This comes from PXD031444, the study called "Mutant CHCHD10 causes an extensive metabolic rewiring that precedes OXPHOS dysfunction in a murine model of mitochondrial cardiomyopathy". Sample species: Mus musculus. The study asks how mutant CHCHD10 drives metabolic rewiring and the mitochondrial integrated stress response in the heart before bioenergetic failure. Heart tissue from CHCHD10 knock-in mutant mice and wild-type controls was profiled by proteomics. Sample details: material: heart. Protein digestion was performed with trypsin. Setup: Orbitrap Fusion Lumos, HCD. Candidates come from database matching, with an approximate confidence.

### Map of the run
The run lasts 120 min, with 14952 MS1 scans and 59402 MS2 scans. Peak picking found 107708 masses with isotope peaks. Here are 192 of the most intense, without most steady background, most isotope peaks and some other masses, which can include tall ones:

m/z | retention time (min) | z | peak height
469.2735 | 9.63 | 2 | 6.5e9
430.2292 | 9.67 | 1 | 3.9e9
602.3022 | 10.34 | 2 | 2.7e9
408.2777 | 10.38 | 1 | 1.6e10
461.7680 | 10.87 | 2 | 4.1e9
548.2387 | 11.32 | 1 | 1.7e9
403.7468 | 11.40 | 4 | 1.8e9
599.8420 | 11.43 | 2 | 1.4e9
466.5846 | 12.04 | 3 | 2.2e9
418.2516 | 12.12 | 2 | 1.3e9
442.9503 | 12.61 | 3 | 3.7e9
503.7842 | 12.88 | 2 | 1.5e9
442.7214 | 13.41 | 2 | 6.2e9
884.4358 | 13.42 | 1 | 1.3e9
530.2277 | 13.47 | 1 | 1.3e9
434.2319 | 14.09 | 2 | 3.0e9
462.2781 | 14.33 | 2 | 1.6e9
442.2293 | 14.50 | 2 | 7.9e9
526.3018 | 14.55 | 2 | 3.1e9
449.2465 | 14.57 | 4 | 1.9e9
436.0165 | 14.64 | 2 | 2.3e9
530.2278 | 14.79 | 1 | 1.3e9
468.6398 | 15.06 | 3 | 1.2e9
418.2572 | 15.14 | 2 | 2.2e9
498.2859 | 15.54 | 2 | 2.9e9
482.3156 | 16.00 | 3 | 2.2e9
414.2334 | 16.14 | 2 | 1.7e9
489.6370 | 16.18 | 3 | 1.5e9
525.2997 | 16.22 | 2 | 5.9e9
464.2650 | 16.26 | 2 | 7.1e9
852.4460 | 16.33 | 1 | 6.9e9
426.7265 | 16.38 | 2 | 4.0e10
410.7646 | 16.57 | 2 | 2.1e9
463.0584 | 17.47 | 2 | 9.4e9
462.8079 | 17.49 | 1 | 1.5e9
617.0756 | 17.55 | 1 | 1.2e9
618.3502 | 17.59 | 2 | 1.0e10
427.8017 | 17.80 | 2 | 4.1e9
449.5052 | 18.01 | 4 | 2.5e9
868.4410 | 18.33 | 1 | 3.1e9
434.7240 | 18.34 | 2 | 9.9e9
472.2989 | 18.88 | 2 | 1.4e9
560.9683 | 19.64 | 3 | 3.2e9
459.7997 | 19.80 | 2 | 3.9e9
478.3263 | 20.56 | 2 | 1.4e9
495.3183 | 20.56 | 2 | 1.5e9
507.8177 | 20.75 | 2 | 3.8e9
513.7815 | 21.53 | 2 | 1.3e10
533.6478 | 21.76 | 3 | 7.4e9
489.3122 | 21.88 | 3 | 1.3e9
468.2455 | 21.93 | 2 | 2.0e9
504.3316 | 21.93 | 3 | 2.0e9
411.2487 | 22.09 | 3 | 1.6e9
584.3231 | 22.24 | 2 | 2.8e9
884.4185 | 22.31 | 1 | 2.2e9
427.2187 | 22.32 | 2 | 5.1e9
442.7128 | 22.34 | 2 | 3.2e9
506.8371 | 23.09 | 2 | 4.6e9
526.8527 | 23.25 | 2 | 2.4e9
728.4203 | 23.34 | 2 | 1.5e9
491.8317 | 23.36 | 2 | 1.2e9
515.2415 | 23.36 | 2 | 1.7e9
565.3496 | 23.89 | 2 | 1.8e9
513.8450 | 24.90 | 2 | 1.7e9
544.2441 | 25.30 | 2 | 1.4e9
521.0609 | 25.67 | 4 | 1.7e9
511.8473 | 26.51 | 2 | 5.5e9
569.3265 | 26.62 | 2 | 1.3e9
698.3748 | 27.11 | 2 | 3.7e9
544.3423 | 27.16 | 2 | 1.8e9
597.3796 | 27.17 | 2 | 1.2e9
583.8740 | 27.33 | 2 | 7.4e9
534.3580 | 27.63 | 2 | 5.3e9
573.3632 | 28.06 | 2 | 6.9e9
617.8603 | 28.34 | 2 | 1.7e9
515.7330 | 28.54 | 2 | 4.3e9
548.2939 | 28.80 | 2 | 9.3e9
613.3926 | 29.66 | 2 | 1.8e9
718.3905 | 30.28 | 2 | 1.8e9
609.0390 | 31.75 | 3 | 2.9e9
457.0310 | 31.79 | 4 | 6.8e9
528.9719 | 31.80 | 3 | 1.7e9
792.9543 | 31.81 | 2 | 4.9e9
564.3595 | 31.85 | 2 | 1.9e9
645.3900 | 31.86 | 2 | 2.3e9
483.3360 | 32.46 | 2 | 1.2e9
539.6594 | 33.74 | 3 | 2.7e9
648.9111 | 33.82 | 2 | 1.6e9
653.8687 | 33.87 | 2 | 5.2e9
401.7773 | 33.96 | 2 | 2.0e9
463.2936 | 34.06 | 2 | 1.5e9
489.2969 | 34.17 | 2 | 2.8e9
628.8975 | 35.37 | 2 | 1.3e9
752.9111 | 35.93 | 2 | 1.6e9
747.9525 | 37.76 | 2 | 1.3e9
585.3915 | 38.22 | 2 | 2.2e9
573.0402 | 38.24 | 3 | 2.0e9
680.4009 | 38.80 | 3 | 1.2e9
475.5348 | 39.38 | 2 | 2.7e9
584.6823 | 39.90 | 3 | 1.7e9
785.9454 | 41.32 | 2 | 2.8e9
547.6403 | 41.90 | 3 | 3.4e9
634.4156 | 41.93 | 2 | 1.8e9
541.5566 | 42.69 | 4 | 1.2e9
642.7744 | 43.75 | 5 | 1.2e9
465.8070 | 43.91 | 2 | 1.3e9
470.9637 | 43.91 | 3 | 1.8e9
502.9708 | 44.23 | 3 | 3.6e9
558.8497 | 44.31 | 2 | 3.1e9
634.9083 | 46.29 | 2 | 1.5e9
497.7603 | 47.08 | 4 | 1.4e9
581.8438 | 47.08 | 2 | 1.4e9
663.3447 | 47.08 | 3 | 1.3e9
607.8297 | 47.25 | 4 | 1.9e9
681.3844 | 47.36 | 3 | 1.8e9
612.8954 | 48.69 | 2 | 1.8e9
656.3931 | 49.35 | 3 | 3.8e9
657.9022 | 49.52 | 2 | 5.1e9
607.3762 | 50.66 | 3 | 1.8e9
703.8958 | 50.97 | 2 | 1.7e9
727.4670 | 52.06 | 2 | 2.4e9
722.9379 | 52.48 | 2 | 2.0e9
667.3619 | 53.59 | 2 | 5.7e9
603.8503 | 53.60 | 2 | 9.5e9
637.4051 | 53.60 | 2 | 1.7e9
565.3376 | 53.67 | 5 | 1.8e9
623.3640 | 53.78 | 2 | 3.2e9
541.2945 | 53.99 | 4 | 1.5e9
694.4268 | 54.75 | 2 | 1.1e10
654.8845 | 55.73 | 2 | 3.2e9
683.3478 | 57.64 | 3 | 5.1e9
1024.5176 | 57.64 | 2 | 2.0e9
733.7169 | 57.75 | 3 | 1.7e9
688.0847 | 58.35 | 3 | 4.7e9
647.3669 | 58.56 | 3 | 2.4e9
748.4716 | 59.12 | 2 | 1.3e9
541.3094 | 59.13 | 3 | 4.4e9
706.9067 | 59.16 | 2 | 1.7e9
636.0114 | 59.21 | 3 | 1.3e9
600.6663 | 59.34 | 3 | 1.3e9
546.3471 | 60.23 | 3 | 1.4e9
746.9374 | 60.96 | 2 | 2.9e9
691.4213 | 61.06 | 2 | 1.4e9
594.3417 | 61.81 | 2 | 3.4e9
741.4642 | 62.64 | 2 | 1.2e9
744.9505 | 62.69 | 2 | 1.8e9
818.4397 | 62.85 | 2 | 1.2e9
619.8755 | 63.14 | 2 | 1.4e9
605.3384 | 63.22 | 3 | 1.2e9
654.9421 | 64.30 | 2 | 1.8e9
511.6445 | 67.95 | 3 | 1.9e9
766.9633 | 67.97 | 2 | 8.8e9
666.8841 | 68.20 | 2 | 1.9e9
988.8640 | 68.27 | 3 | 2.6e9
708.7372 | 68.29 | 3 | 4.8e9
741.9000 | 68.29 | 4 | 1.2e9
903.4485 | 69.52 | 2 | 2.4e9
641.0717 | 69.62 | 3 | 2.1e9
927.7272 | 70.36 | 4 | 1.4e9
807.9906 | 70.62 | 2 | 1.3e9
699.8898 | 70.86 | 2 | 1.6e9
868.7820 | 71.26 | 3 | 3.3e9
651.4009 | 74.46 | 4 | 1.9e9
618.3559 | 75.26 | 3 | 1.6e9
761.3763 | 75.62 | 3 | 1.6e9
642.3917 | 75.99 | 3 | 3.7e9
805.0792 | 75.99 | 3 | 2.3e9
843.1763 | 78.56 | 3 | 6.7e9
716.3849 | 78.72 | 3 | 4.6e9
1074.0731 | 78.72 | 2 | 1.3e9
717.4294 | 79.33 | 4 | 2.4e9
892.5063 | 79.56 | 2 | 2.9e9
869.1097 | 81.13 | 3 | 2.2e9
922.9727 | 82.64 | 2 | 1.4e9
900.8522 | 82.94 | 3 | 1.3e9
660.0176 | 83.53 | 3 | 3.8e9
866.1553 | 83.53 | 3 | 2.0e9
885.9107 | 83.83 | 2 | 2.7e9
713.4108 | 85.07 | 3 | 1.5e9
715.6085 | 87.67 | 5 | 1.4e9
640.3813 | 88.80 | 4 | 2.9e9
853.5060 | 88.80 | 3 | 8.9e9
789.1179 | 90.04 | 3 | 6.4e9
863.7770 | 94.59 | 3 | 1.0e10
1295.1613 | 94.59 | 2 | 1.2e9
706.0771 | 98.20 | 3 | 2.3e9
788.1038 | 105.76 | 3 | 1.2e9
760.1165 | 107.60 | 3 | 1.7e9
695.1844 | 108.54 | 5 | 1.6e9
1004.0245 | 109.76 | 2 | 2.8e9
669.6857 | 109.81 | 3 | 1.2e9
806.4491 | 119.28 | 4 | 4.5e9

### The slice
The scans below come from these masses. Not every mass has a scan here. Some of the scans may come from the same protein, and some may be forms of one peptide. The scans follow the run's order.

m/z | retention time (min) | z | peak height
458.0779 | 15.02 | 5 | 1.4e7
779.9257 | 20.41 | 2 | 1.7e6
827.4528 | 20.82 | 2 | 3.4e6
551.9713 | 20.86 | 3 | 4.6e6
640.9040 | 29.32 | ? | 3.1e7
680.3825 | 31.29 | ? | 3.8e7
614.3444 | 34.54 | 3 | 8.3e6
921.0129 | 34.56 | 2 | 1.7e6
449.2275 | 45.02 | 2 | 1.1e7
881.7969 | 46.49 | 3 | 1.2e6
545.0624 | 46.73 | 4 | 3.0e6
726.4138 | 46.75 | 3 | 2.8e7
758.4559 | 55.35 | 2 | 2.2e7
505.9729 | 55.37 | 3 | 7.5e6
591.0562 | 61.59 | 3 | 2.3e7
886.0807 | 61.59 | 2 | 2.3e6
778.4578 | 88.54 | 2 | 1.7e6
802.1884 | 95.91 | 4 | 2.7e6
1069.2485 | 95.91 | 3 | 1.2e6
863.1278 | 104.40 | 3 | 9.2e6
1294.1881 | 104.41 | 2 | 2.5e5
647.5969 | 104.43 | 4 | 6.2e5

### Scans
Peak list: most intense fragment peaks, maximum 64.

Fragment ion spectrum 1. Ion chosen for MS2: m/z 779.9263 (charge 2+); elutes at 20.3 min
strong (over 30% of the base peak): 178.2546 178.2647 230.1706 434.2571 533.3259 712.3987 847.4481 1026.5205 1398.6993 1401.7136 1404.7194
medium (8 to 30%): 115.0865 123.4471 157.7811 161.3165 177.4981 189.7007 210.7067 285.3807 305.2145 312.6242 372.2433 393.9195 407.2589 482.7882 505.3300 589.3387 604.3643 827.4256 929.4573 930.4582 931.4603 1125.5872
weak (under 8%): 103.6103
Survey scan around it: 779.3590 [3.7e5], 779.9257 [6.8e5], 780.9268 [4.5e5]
Proposed peptides:
1. [TMTpro]-EVAQDC[Carbamidomethyl]TK[TMTpro], probability 99%
Source protein: Mitochondrial import receptor subunit TOM70 (Tomm70, Q9CZW5)
Ion assignments: {"305.2145": "whole tag", "434.2571": "b1", "505.3300": "a2", "533.3259": "b2", "604.3643": "b3", "712.3987": "y3", "827.4256": "y4", "847.4481": "b5", "1026.5205": "y6", "1125.5872": "y7"}

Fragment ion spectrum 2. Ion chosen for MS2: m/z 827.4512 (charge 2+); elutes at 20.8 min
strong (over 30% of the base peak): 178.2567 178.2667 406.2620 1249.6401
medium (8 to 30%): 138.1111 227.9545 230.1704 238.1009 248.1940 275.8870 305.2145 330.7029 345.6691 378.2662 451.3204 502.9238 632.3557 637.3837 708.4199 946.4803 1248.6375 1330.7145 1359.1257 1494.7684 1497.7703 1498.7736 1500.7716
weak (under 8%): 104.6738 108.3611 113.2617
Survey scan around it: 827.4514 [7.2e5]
Proposed peptides:
1. [TMTpro]-TPEEANAGEK[TMTpro], probability 99%
Source protein: CapZ-interacting protein (Rcsd1, Q3UZA1)
Ion assignments: {"305.2145": "whole tag", "378.2662": "a1", "406.2620": "b1", "451.3204": "y1", "632.3557": "b3", "637.3837": "y3", "708.4199": "y4", "946.4803": "b6", "1248.6375": "y9"}

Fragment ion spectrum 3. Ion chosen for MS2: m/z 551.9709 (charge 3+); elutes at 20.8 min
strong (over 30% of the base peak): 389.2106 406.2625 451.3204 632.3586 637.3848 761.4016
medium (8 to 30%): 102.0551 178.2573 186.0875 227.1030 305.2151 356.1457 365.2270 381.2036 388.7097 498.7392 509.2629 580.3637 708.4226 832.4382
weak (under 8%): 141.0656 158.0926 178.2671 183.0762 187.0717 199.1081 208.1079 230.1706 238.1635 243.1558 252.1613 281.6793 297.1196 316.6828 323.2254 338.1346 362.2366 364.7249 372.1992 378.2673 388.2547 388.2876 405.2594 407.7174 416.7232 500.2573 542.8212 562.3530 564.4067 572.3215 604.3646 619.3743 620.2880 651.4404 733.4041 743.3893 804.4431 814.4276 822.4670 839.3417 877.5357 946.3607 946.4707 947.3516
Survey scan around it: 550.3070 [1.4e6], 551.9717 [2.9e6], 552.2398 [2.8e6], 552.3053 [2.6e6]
Same neutral mass as scan 2, in a different charge state and at about the same time. The peaks in common include that scan's b1, b3, y1, y3 and y4.
Proposed peptides:
1. [TMTpro]-TPEEANAGEK[TMTpro], probability 99%
Source protein: CapZ-interacting protein (Rcsd1, Q3UZA1)
Ion assignments: {"102.0551": "imm. E", "158.0926": "internal AN-CO", "186.0875": "internal AN", "187.0717": "internal GE", "199.1081": "internal PE-CO", "227.1030": "internal PE", "281.6793": "y2-H2O²⁺", "305.2151": "whole tag", "338.1346": "internal PEE-H2O", "356.1457": "internal PEE", "378.2673": "a1", "406.2625": "b1", "451.3204": "y1", "562.3530": "y2-H2O", "580.3637": "y2", "604.3646": "a3", "619.3743": "y3-H2O", "632.3586": "b3", "637.3848": "y3", "708.4226": "y4", "733.4041": "a4", "743.3893": "b4-H2O", "761.4016": "b4", "804.4431": "a5", "814.4276": "b5-H2O", "822.4670": "y5", "832.4382": "b5"}

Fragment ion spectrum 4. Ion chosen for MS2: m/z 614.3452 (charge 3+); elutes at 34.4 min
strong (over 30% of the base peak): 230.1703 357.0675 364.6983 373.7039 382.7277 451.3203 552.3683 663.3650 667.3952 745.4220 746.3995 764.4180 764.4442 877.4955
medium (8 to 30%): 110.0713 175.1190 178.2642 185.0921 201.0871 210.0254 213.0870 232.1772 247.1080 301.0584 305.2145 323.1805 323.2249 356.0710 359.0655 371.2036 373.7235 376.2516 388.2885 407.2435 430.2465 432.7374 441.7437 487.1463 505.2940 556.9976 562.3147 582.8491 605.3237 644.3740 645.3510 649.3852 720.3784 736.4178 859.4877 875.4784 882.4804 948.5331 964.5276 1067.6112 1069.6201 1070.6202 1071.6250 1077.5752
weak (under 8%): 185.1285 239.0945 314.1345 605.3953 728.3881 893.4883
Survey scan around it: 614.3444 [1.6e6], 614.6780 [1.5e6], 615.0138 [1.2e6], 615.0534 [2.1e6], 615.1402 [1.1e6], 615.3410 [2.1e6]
Proposed peptides:
1. [TMTpro]-AEGTTIAEPDTK[TMTpro], probability 99%
Source protein: CapZ-interacting protein (Rcsd1, Q3UZA1)
Ion assignments: {"185.0921": "internal PD-CO", "185.1285": "internal IA", "201.0871": "internal AE", "213.0870": "internal PD", "305.2145": "whole tag", "314.1345": "internal PDT", "373.7235": "y4-H2O²⁺", "376.2516": "b1", "382.7277": "y4²⁺", "451.3203": "y1", "505.2940": "b2", "552.3683": "y2", "562.3147": "b3", "645.3510": "b4-H2O", "649.3852": "y3-H2O", "663.3650": "b4", "667.3952": "y3", "736.4178": "a5", "746.3995": "b5-H2O", "764.4180": "b5", "764.4442": "y4", "859.4877": "b6-H2O", "875.4784": "y5-H2O", "877.4955": "b6", "893.4883": "y5", "948.5331": "b7", "964.5276": "y6", "1077.5752": "b8"}

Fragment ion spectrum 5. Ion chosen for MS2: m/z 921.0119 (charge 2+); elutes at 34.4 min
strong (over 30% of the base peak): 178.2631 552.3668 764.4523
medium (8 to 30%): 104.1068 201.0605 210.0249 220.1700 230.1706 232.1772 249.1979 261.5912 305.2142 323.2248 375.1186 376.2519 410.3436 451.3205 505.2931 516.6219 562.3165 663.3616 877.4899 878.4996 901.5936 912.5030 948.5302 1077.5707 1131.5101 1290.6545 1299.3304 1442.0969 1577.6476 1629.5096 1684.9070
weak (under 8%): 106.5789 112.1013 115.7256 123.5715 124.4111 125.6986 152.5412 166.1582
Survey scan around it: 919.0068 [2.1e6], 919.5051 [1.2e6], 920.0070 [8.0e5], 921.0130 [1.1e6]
Same neutral mass as scan 4, at another charge and at about the same time. The peaks in common include that scan's b3, b4, b6, b7, b8, y1, y2 and y4.
Proposed peptides:
1. [TMTpro]-AEGTTIAEPDTK[TMTpro], probability 99%
Source protein: CapZ-interacting protein (Rcsd1, Q3UZA1)
Ion assignments: {"305.2142": "whole tag", "376.2519": "b1", "451.3205": "y1", "505.2931": "b2", "552.3668": "y2", "562.3165": "b3", "663.3616": "b4", "764.4523": "y4", "877.4899": "b6", "878.4996": "b6+i", "912.5030": "precursor-NH3²⁺", "948.5302": "b7", "1077.5707": "b8"}

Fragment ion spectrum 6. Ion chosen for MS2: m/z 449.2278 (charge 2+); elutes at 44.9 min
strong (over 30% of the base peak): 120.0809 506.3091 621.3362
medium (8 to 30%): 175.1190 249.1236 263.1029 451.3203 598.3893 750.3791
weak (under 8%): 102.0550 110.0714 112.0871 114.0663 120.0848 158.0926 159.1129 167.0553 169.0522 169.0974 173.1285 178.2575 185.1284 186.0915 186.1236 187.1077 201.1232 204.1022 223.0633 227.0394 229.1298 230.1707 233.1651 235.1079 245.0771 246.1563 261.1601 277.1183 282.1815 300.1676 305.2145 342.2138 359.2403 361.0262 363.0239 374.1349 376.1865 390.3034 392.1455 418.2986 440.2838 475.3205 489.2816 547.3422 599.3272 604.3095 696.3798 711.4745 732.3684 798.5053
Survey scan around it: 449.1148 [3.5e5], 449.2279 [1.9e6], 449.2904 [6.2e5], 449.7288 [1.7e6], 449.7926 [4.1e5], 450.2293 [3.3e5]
Proposed peptides: unidentified

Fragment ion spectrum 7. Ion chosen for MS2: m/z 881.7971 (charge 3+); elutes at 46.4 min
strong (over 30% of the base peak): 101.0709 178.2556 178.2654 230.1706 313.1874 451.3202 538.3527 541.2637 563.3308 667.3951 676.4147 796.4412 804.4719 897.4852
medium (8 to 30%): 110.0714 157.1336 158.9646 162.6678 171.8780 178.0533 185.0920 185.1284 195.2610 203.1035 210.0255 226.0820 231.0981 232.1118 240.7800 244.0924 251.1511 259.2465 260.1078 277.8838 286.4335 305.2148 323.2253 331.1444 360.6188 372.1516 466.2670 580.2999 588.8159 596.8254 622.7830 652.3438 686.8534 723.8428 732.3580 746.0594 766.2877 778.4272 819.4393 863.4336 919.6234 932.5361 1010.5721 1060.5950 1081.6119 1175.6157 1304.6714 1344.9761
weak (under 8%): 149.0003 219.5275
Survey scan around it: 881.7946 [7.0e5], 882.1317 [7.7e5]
Proposed peptides:
1. LAQIHIQQQDQC[Carbamidomethyl]VAITEESK[TMTpro], probability 99%
Source protein: Dynactin subunit 3 (Dctn3, Q9Z0Y1)
Ion assignments: {"101.0709": "imm. Q", "110.0714": "imm. H", "157.1336": "a2", "185.1284": "b2", "203.1035": "internal TE-CO", "231.0981": "internal TE", "232.1118": "internal C[Carbamidomethyl]V-CO", "244.0924": "internal QD", "251.1511": "internal IH", "260.1078": "internal C[Carbamidomethyl]V", "305.2148": "whole tag", "313.1874": "b3", "331.1444": "internal C[Carbamidomethyl]VA", "372.1516": "internal QQD", "451.3202": "y1", "538.3527": "y2", "563.3308": "b5", "652.3438": "b11²⁺", "667.3951": "y3", "676.4147": "b6", "723.8428": "b12-NH3²⁺", "732.3580": "b12²⁺", "778.4272": "y4-H2O", "796.4412": "y4", "804.4719": "b7", "897.4852": "y5", "932.5361": "b8", "1010.5721": "y6", "1060.5950": "b9", "1081.6119": "y7", "1175.6157": "b10"}

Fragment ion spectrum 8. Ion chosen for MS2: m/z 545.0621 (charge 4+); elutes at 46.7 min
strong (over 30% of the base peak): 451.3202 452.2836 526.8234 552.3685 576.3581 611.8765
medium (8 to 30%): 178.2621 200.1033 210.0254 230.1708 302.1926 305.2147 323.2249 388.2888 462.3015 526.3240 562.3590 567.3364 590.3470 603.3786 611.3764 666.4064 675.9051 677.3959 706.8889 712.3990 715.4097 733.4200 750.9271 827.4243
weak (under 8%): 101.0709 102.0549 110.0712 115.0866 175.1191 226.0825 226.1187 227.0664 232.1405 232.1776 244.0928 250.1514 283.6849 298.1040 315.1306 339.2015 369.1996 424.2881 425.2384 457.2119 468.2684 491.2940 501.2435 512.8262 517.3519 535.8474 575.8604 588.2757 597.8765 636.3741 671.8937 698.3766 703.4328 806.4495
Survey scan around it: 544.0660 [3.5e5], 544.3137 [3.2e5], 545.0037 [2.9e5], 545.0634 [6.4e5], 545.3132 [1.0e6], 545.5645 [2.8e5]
Proposed peptides:
1. [TMTpro]-WK[TMTpro]EVAQDC[Carbamidomethyl]TK[TMTpro], probability 99%
Source protein: Mitochondrial import receptor subunit TOM70 (Tomm70, Q9CZW5)
Ion assignments: {"101.0709": "imm. Q", "102.0549": "imm. E", "200.1033": "internal AQ", "244.0928": "internal QD", "305.2147": "whole tag", "315.1306": "internal AQD", "451.3202": "y1", "462.3015": "b2²⁺", "491.2940": "b1", "526.8234": "b3²⁺", "552.3685": "y2", "576.3581": "b4²⁺", "611.8765": "b5²⁺", "675.9051": "b6²⁺", "712.3990": "y3", "733.4200": "b7²⁺", "827.4243": "y4"}

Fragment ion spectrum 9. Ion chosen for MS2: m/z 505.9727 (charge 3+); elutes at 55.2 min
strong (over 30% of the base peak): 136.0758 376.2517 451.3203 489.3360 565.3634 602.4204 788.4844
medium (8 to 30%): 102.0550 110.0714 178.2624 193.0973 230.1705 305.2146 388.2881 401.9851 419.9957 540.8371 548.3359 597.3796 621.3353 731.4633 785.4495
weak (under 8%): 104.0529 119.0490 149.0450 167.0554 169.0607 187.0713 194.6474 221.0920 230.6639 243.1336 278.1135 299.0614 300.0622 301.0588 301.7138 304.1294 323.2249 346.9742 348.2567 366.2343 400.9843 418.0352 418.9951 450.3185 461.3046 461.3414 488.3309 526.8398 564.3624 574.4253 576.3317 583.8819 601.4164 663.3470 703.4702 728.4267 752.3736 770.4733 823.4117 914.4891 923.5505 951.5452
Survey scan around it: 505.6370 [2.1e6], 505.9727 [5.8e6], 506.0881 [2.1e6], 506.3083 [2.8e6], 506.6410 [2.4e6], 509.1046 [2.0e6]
Proposed peptides:
1. [TMTpro]-ALLEGYNK[TMTpro], probability 99%
Source protein: Dynactin subunit 3 (Dctn3, Q9Z0Y1)
Ion assignments: {"102.0550": "imm. E", "136.0758": "imm. Y", "169.0607": "internal EG-H2O", "187.0713": "internal EG", "193.0973": "internal GY-CO", "221.0920": "internal GY", "243.1336": "internal LE", "278.1135": "internal YN", "305.2146": "whole tag", "348.2567": "a1", "376.2517": "b1", "451.3203": "y1", "461.3414": "a2", "489.3360": "b2", "548.3359": "y2-NH3", "565.3634": "y2", "574.4253": "a3", "602.4204": "b3", "703.4702": "a4", "728.4267": "y3", "731.4633": "b4", "770.4733": "b5-H2O", "785.4495": "y4", "788.4844": "b5", "914.4891": "y5", "923.5505": "a6", "951.5452": "b6"}

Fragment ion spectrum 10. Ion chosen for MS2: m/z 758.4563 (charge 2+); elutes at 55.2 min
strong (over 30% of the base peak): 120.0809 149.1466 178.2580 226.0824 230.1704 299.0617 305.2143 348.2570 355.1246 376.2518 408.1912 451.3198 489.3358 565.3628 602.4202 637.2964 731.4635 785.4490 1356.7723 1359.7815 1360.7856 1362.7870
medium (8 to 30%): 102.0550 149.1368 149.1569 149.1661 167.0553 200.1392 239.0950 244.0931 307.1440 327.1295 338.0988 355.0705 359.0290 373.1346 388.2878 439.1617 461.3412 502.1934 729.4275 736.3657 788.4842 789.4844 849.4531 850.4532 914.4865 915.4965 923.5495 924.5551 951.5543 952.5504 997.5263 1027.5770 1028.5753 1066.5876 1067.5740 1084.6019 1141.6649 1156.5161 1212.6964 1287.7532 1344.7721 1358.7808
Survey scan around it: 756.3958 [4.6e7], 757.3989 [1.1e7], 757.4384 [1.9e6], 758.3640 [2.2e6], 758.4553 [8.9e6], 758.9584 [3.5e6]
Same neutral mass as scan 9, at another charge and at about the same time. Recurring here: that scan's b3, b4, b5, b6, y1, y2, y4 and y5.
Proposed peptides:
1. [TMTpro]-ALLEGYNK[TMTpro], probability 99%
Source protein: Dynactin subunit 3 (Dctn3, Q9Z0Y1)
Ion assignments: {"102.0550": "imm. E", "305.2143": "whole tag", "348.2570": "a1", "376.2518": "b1", "451.3198": "y1", "461.3412": "a2", "489.3358": "b2", "565.3628": "y2", "602.4202": "b3", "731.4635": "b4", "785.4490": "y4", "788.4842": "b5", "914.4865": "y5", "923.5495": "a6", "951.5543": "b6", "1027.5770": "y6"}

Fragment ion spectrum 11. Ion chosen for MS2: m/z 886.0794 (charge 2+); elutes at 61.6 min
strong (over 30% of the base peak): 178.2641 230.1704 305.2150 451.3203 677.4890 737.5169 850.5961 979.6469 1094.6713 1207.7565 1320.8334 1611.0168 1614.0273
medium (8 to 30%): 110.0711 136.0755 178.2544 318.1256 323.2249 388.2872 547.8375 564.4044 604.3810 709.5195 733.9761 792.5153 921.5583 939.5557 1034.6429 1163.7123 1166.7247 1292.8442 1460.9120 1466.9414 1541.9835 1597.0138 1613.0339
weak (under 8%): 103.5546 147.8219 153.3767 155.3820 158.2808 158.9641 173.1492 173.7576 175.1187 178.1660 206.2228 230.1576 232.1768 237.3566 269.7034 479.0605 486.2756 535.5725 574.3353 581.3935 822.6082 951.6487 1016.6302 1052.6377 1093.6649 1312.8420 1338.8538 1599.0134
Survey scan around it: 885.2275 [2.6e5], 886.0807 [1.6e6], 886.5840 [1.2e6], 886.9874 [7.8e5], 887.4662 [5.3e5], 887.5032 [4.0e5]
Proposed peptides:
1. [TMTpro]-K[TMTpro]IEDLIK[TMTpro], probability 95%
Source protein: Dynactin subunit 3 (Dctn3, Q9Z0Y1) (or a close relative)
Ion assignments: {"305.2150": "whole tag", "451.3203": "y1", "547.8375": "b4²⁺", "564.4044": "y2", "604.3810": "b5²⁺", "677.4890": "y3", "709.5195": "a1", "737.5169": "b1", "792.5153": "y4", "822.6082": "a2", "850.5961": "b2", "921.5583": "y5", "951.6487": "a3", "979.6469": "b3", "1016.6302": "y6-H2O", "1034.6429": "y6", "1094.6713": "b4", "1207.7565": "b5", "1292.8442": "a6", "1320.8334": "b6"}

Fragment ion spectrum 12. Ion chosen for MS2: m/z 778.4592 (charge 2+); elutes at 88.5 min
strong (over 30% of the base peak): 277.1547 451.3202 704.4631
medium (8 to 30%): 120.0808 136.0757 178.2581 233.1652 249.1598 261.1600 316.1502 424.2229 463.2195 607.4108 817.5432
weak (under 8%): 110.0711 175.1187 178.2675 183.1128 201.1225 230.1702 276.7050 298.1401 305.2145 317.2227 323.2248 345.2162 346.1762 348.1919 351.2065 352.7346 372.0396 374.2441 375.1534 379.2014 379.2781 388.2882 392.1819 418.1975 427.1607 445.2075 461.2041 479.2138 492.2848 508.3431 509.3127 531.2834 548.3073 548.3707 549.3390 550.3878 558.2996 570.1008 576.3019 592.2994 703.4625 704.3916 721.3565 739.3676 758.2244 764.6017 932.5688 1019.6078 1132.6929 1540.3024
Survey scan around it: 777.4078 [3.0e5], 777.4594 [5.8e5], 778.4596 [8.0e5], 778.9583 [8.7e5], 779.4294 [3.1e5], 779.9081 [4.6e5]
Proposed peptides:
1. YLFLSDLPGVK[TMTpro], probability 99%
Source protein: ATP synthase subunit s, mitochondrial (Dmac2l, Q9CRA7)
Ion assignments: {"120.0808": "imm. F", "136.0757": "imm. Y", "183.1128": "internal LS-H2O", "201.1225": "internal LS", "233.1652": "internal LF-CO", "249.1598": "a2", "261.1600": "internal LF", "277.1547": "b2", "298.1401": "internal LSD-H2O", "305.2145": "whole tag", "316.1502": "internal LSD", "348.1919": "internal FLS", "374.2441": "internal LFL", "424.2229": "b3", "451.3202": "y1", "463.2195": "internal FLSD", "550.3878": "y2", "607.4108": "y3", "704.4631": "y4", "721.3565": "b6-H2O", "739.3676": "b6", "817.5432": "y5", "932.5688": "y6", "1019.6078": "y7", "1132.6929": "y8"}

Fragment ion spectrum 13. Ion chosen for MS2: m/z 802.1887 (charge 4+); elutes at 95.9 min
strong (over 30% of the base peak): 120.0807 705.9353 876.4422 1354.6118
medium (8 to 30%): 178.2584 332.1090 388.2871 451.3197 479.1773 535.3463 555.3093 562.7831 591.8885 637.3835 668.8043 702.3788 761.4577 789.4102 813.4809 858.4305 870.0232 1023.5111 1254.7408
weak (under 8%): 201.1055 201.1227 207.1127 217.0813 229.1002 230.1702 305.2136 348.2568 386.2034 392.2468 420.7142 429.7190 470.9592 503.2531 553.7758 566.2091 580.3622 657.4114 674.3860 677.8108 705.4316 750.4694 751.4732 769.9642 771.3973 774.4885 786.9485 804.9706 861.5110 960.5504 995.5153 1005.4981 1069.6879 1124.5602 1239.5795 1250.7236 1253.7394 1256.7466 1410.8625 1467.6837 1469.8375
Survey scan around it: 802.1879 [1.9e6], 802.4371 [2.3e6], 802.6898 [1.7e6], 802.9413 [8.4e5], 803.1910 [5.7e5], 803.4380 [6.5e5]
Proposed peptides:
1. [TMTpro]-SYFSSFTDDIISQPMLK[TMTpro]GEK[TMTpro], probability 99%
Source protein: Mitochondrial import receptor subunit TOM70 (Tomm70, Q9CZW5)
Ion assignments: {"120.0807": "imm. F", "201.1055": "internal PM-CO", "201.1227": "internal IS", "217.0813": "internal TD", "229.1002": "internal PM", "305.2136": "whole tag", "332.1090": "internal TDD", "392.2468": "b1", "451.3197": "y1", "470.9592": "y7³⁺", "479.1773": "internal FTDD", "535.3463": "y4²⁺", "555.3093": "b2", "580.3622": "y2", "591.8885": "y5²⁺", "637.3835": "y3", "657.4114": "y6²⁺", "674.3860": "a3", "702.3788": "b3", "705.9353": "y7²⁺", "761.4577": "y8-NH3²⁺", "769.9642": "y8²⁺", "771.3973": "b4-H2O", "774.4885": "internal PMLK[TMTpro]", "789.4102": "b4", "804.9706": "y9-NH3²⁺", "813.4809": "y9²⁺", "858.4305": "b5-H2O", "861.5110": "y10-NH3²⁺", "870.0232": "y10²⁺", "876.4422": "b5", "960.5504": "internal PMLK[TMTpro]GE", "995.5153": "a6", "1005.4981": "b6-H2O", "1023.5111": "b6", "1069.6879": "y4", "1124.5602": "b7", "1239.5795": "b8", "1354.6118": "b9", "1410.8625": "y7", "1467.6837": "b10"}

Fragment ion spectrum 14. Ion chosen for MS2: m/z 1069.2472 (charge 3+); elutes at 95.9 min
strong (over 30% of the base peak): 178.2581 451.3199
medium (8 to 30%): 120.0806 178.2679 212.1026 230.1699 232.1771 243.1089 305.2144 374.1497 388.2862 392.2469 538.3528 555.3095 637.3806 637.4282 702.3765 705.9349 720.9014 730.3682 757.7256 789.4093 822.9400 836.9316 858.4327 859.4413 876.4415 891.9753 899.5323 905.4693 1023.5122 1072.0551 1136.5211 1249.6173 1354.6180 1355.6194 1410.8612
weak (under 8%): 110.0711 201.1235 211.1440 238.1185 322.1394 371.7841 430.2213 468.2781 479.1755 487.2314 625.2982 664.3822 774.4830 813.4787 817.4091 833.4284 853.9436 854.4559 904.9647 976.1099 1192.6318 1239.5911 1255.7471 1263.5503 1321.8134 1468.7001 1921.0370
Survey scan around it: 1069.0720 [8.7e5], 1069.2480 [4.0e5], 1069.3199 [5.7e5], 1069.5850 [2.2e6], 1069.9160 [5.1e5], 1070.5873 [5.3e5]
The same neutral mass as scan 13, in a different charge state and at about the same time. Shared peaks include that scan's b6, b8, b9, y1, y3, y7, y7²⁺ and y9²⁺.
Proposed peptides:
1. [TMTpro]-SYFSSFTDDIISQPMLK[TMTpro]GEK[TMTpro], probability 99%
Source protein: Mitochondrial import receptor subunit TOM70 (Tomm70, Q9CZW5)
Ion assignments: {"120.0806": "imm. F", "305.2144": "whole tag", "322.1394": "internal FSS", "392.2469": "b1", "451.3199": "y1", "479.1755": "internal FTDD", "555.3095": "b2", "637.3806": "y3", "702.3765": "b3", "705.9349": "y7²⁺", "774.4830": "internal PMLK[TMTpro]", "789.4093": "b4", "813.4787": "y9²⁺", "858.4327": "b5-H2O", "859.4413": "b5-H2O+i", "876.4415": "b5", "1023.5122": "b6", "1239.5911": "b8", "1354.6180": "b9", "1355.6194": "b9+i", "1410.8612": "y7"}

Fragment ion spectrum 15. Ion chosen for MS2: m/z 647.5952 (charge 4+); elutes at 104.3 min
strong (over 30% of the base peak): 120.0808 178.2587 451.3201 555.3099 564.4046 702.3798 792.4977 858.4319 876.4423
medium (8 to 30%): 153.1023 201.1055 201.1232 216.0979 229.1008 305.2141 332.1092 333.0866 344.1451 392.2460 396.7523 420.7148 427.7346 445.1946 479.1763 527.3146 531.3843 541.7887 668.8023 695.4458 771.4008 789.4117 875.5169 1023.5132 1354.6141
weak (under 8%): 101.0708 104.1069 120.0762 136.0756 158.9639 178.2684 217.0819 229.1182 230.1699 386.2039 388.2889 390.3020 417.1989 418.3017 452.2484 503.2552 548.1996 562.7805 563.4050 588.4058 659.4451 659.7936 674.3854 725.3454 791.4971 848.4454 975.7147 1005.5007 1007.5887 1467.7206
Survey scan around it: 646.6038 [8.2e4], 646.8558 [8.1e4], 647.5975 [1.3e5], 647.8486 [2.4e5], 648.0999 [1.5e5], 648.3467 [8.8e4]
Compared with scan 14, the neutral mass is about 618.37 Da lighter. Shared peaks include that scan's b1, b2, b3, b4, b5, b6, b9 and y1. Shifted by that mass, divided by the ion's charge: scan 14's y7 to 792.4977 (y4 here), y7²⁺ to 396.7523 (y4²⁺ here).
Proposed peptides:
1. [TMTpro]-SYFSSFTDDIISQPMLK[TMTpro], probability 99%
Source protein: Mitochondrial import receptor subunit TOM70 (Tomm70, Q9CZW5)
Ion assignments: {"101.0708": "imm. Q", "120.0808": "imm. F", "136.0756": "imm. Y", "201.1055": "internal PM-CO", "201.1232": "internal IS", "216.0979": "internal SQ", "217.0819": "internal TD", "229.1008": "internal PM", "229.1182": "internal DI", "305.2141": "whole tag", "332.1092": "internal TDD", "344.1451": "internal DDI", "392.2460": "b1", "396.7523": "y4²⁺", "445.1946": "internal TDDI", "451.3201": "y1", "479.1763": "internal FTDD", "527.3146": "a2", "555.3099": "b2", "564.4046": "y2", "674.3854": "a3", "695.4458": "y3", "702.3798": "b3", "771.4008": "b4-H2O", "789.4117": "b4", "792.4977": "y4", "848.4454": "a5", "858.4319": "b5-H2O", "876.4423": "b5", "1005.5007": "b6-H2O", "1007.5887": "y6", "1023.5132": "b6", "1354.6141": "b9"}

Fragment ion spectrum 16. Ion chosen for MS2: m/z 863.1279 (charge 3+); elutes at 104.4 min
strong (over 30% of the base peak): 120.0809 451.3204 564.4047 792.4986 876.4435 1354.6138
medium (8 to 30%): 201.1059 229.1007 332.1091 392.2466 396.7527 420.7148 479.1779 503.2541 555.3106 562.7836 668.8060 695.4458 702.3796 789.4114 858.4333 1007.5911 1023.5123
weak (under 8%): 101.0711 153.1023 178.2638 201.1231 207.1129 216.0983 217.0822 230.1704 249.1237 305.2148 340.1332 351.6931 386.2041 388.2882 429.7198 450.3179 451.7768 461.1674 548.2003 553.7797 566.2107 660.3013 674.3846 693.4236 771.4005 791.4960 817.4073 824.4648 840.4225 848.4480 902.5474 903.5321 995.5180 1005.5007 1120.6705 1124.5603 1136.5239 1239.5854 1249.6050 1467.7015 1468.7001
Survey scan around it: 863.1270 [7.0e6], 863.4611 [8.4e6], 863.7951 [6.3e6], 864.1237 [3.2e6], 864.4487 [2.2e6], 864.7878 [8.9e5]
The same neutral mass as scan 15, in a different charge state and at about the same time. Recurring here: that scan's b6, b9, y1, y2, y3, y4, y4²⁺ and y6.
Proposed peptides:
1. [TMTpro]-SYFSSFTDDIISQPMLK[TMTpro], probability 99%
Source protein: Mitochondrial import receptor subunit TOM70 (Tomm70, Q9CZW5)
Ion assignments: {"101.0711": "imm. Q", "120.0809": "imm. F", "201.1059": "internal PM-CO", "201.1231": "internal IS", "216.0983": "internal SQ", "217.0822": "internal TD", "229.1007": "internal PM", "249.1237": "internal FT", "305.2148": "whole tag", "332.1091": "internal TDD", "392.2466": "b1", "396.7527": "y4²⁺", "451.3204": "y1", "479.1779": "internal FTDD", "555.3106": "b2", "564.4047": "y2", "674.3846": "a3", "695.4458": "y3", "702.3796": "b3", "771.4005": "b4-H2O", "789.4114": "b4", "792.4986": "y4", "848.4480": "a5", "858.4333": "b5-H2O", "876.4435": "b5", "903.5321": "y5-NH3", "995.5180": "a6", "1005.5007": "b6-H2O", "1007.5911": "y6", "1023.5123": "b6", "1120.6705": "y7", "1124.5603": "b7", "1239.5854": "b8", "1354.6138": "b9", "1467.7015": "b10", "1468.7001": "b10+i"}
Probably mixed in: [TMTpro]-YFDSFGDLSSASAIMGNAK[TMTpro] (3+, m/z 863.78): y4 693.4236, b4 817.4073, y5 824.4648, b7 1136.5239, b8 1249.6050

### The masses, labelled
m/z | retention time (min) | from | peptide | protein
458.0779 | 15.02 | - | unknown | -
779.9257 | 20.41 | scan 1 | [TMTpro]-EVAQDC[Carbamidomethyl]TK[TMTpro] | Tomm70
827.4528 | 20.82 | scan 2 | [TMTpro]-TPEEANAGEK[TMTpro] | Rcsd1
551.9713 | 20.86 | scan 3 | [TMTpro]-TPEEANAGEK[TMTpro] | Rcsd1
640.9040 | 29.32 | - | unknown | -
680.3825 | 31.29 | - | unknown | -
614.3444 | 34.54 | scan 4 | [TMTpro]-AEGTTIAEPDTK[TMTpro] | Rcsd1
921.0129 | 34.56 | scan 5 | [TMTpro]-AEGTTIAEPDTK[TMTpro] | Rcsd1
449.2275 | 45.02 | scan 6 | unknown | -
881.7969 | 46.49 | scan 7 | LAQIHIQQQDQC[Carbamidomethyl]VAITEESK[TMTpro] | Dctn3
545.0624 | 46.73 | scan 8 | [TMTpro]-WK[TMTpro]EVAQDC[Carbamidomethyl]TK[TMTpro] | Tomm70
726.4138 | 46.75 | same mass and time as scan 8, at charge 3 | [TMTpro]-WK[TMTpro]EVAQDC[Carbamidomethyl]TK[TMTpro] | Tomm70
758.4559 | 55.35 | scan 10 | [TMTpro]-ALLEGYNK[TMTpro] | Dctn3
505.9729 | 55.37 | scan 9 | [TMTpro]-ALLEGYNK[TMTpro] | Dctn3
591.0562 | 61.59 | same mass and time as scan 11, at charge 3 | [TMTpro]-K[TMTpro]IEDLIK[TMTpro] | Dctn3 (or a close relative)
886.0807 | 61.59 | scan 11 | [TMTpro]-K[TMTpro]IEDLIK[TMTpro] | Dctn3 (or a close relative)
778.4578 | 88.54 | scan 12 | YLFLSDLPGVK[TMTpro] | Dmac2l
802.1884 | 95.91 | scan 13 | [TMTpro]-SYFSSFTDDIISQPMLK[TMTpro]GEK[TMTpro] | Tomm70
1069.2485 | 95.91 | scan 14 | [TMTpro]-SYFSSFTDDIISQPMLK[TMTpro]GEK[TMTpro] | Tomm70
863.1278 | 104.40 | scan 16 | [TMTpro]-SYFSSFTDDIISQPMLK[TMTpro] | Tomm70
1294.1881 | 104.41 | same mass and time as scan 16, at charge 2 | [TMTpro]-SYFSSFTDDIISQPMLK[TMTpro] | Tomm70
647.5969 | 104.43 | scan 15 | [TMTpro]-SYFSSFTDDIISQPMLK[TMTpro] | Tomm70

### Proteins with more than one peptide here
- Scans 1, 8, 13, 14, 15 and 16: 4 peptides of Mitochondrial import receptor subunit TOM70 (Tomm70, Q9CZW5). These scans cover residues 172-181 and 262-281 of its 611 residues.
- Scans 2, 3, 4 and 5: 2 peptides of CapZ-interacting protein (Rcsd1, Q3UZA1). These scans cover residues 256-265 and 357-368 of its 412 residues.
- Scans 7, 9, 10 and 11: 3 peptides of Dynactin subunit 3 (Dctn3, Q9Z0Y1). These scans cover residues 60-66 and 129-156 of its 186 residues. 1 of the peptides could also come from a close relative.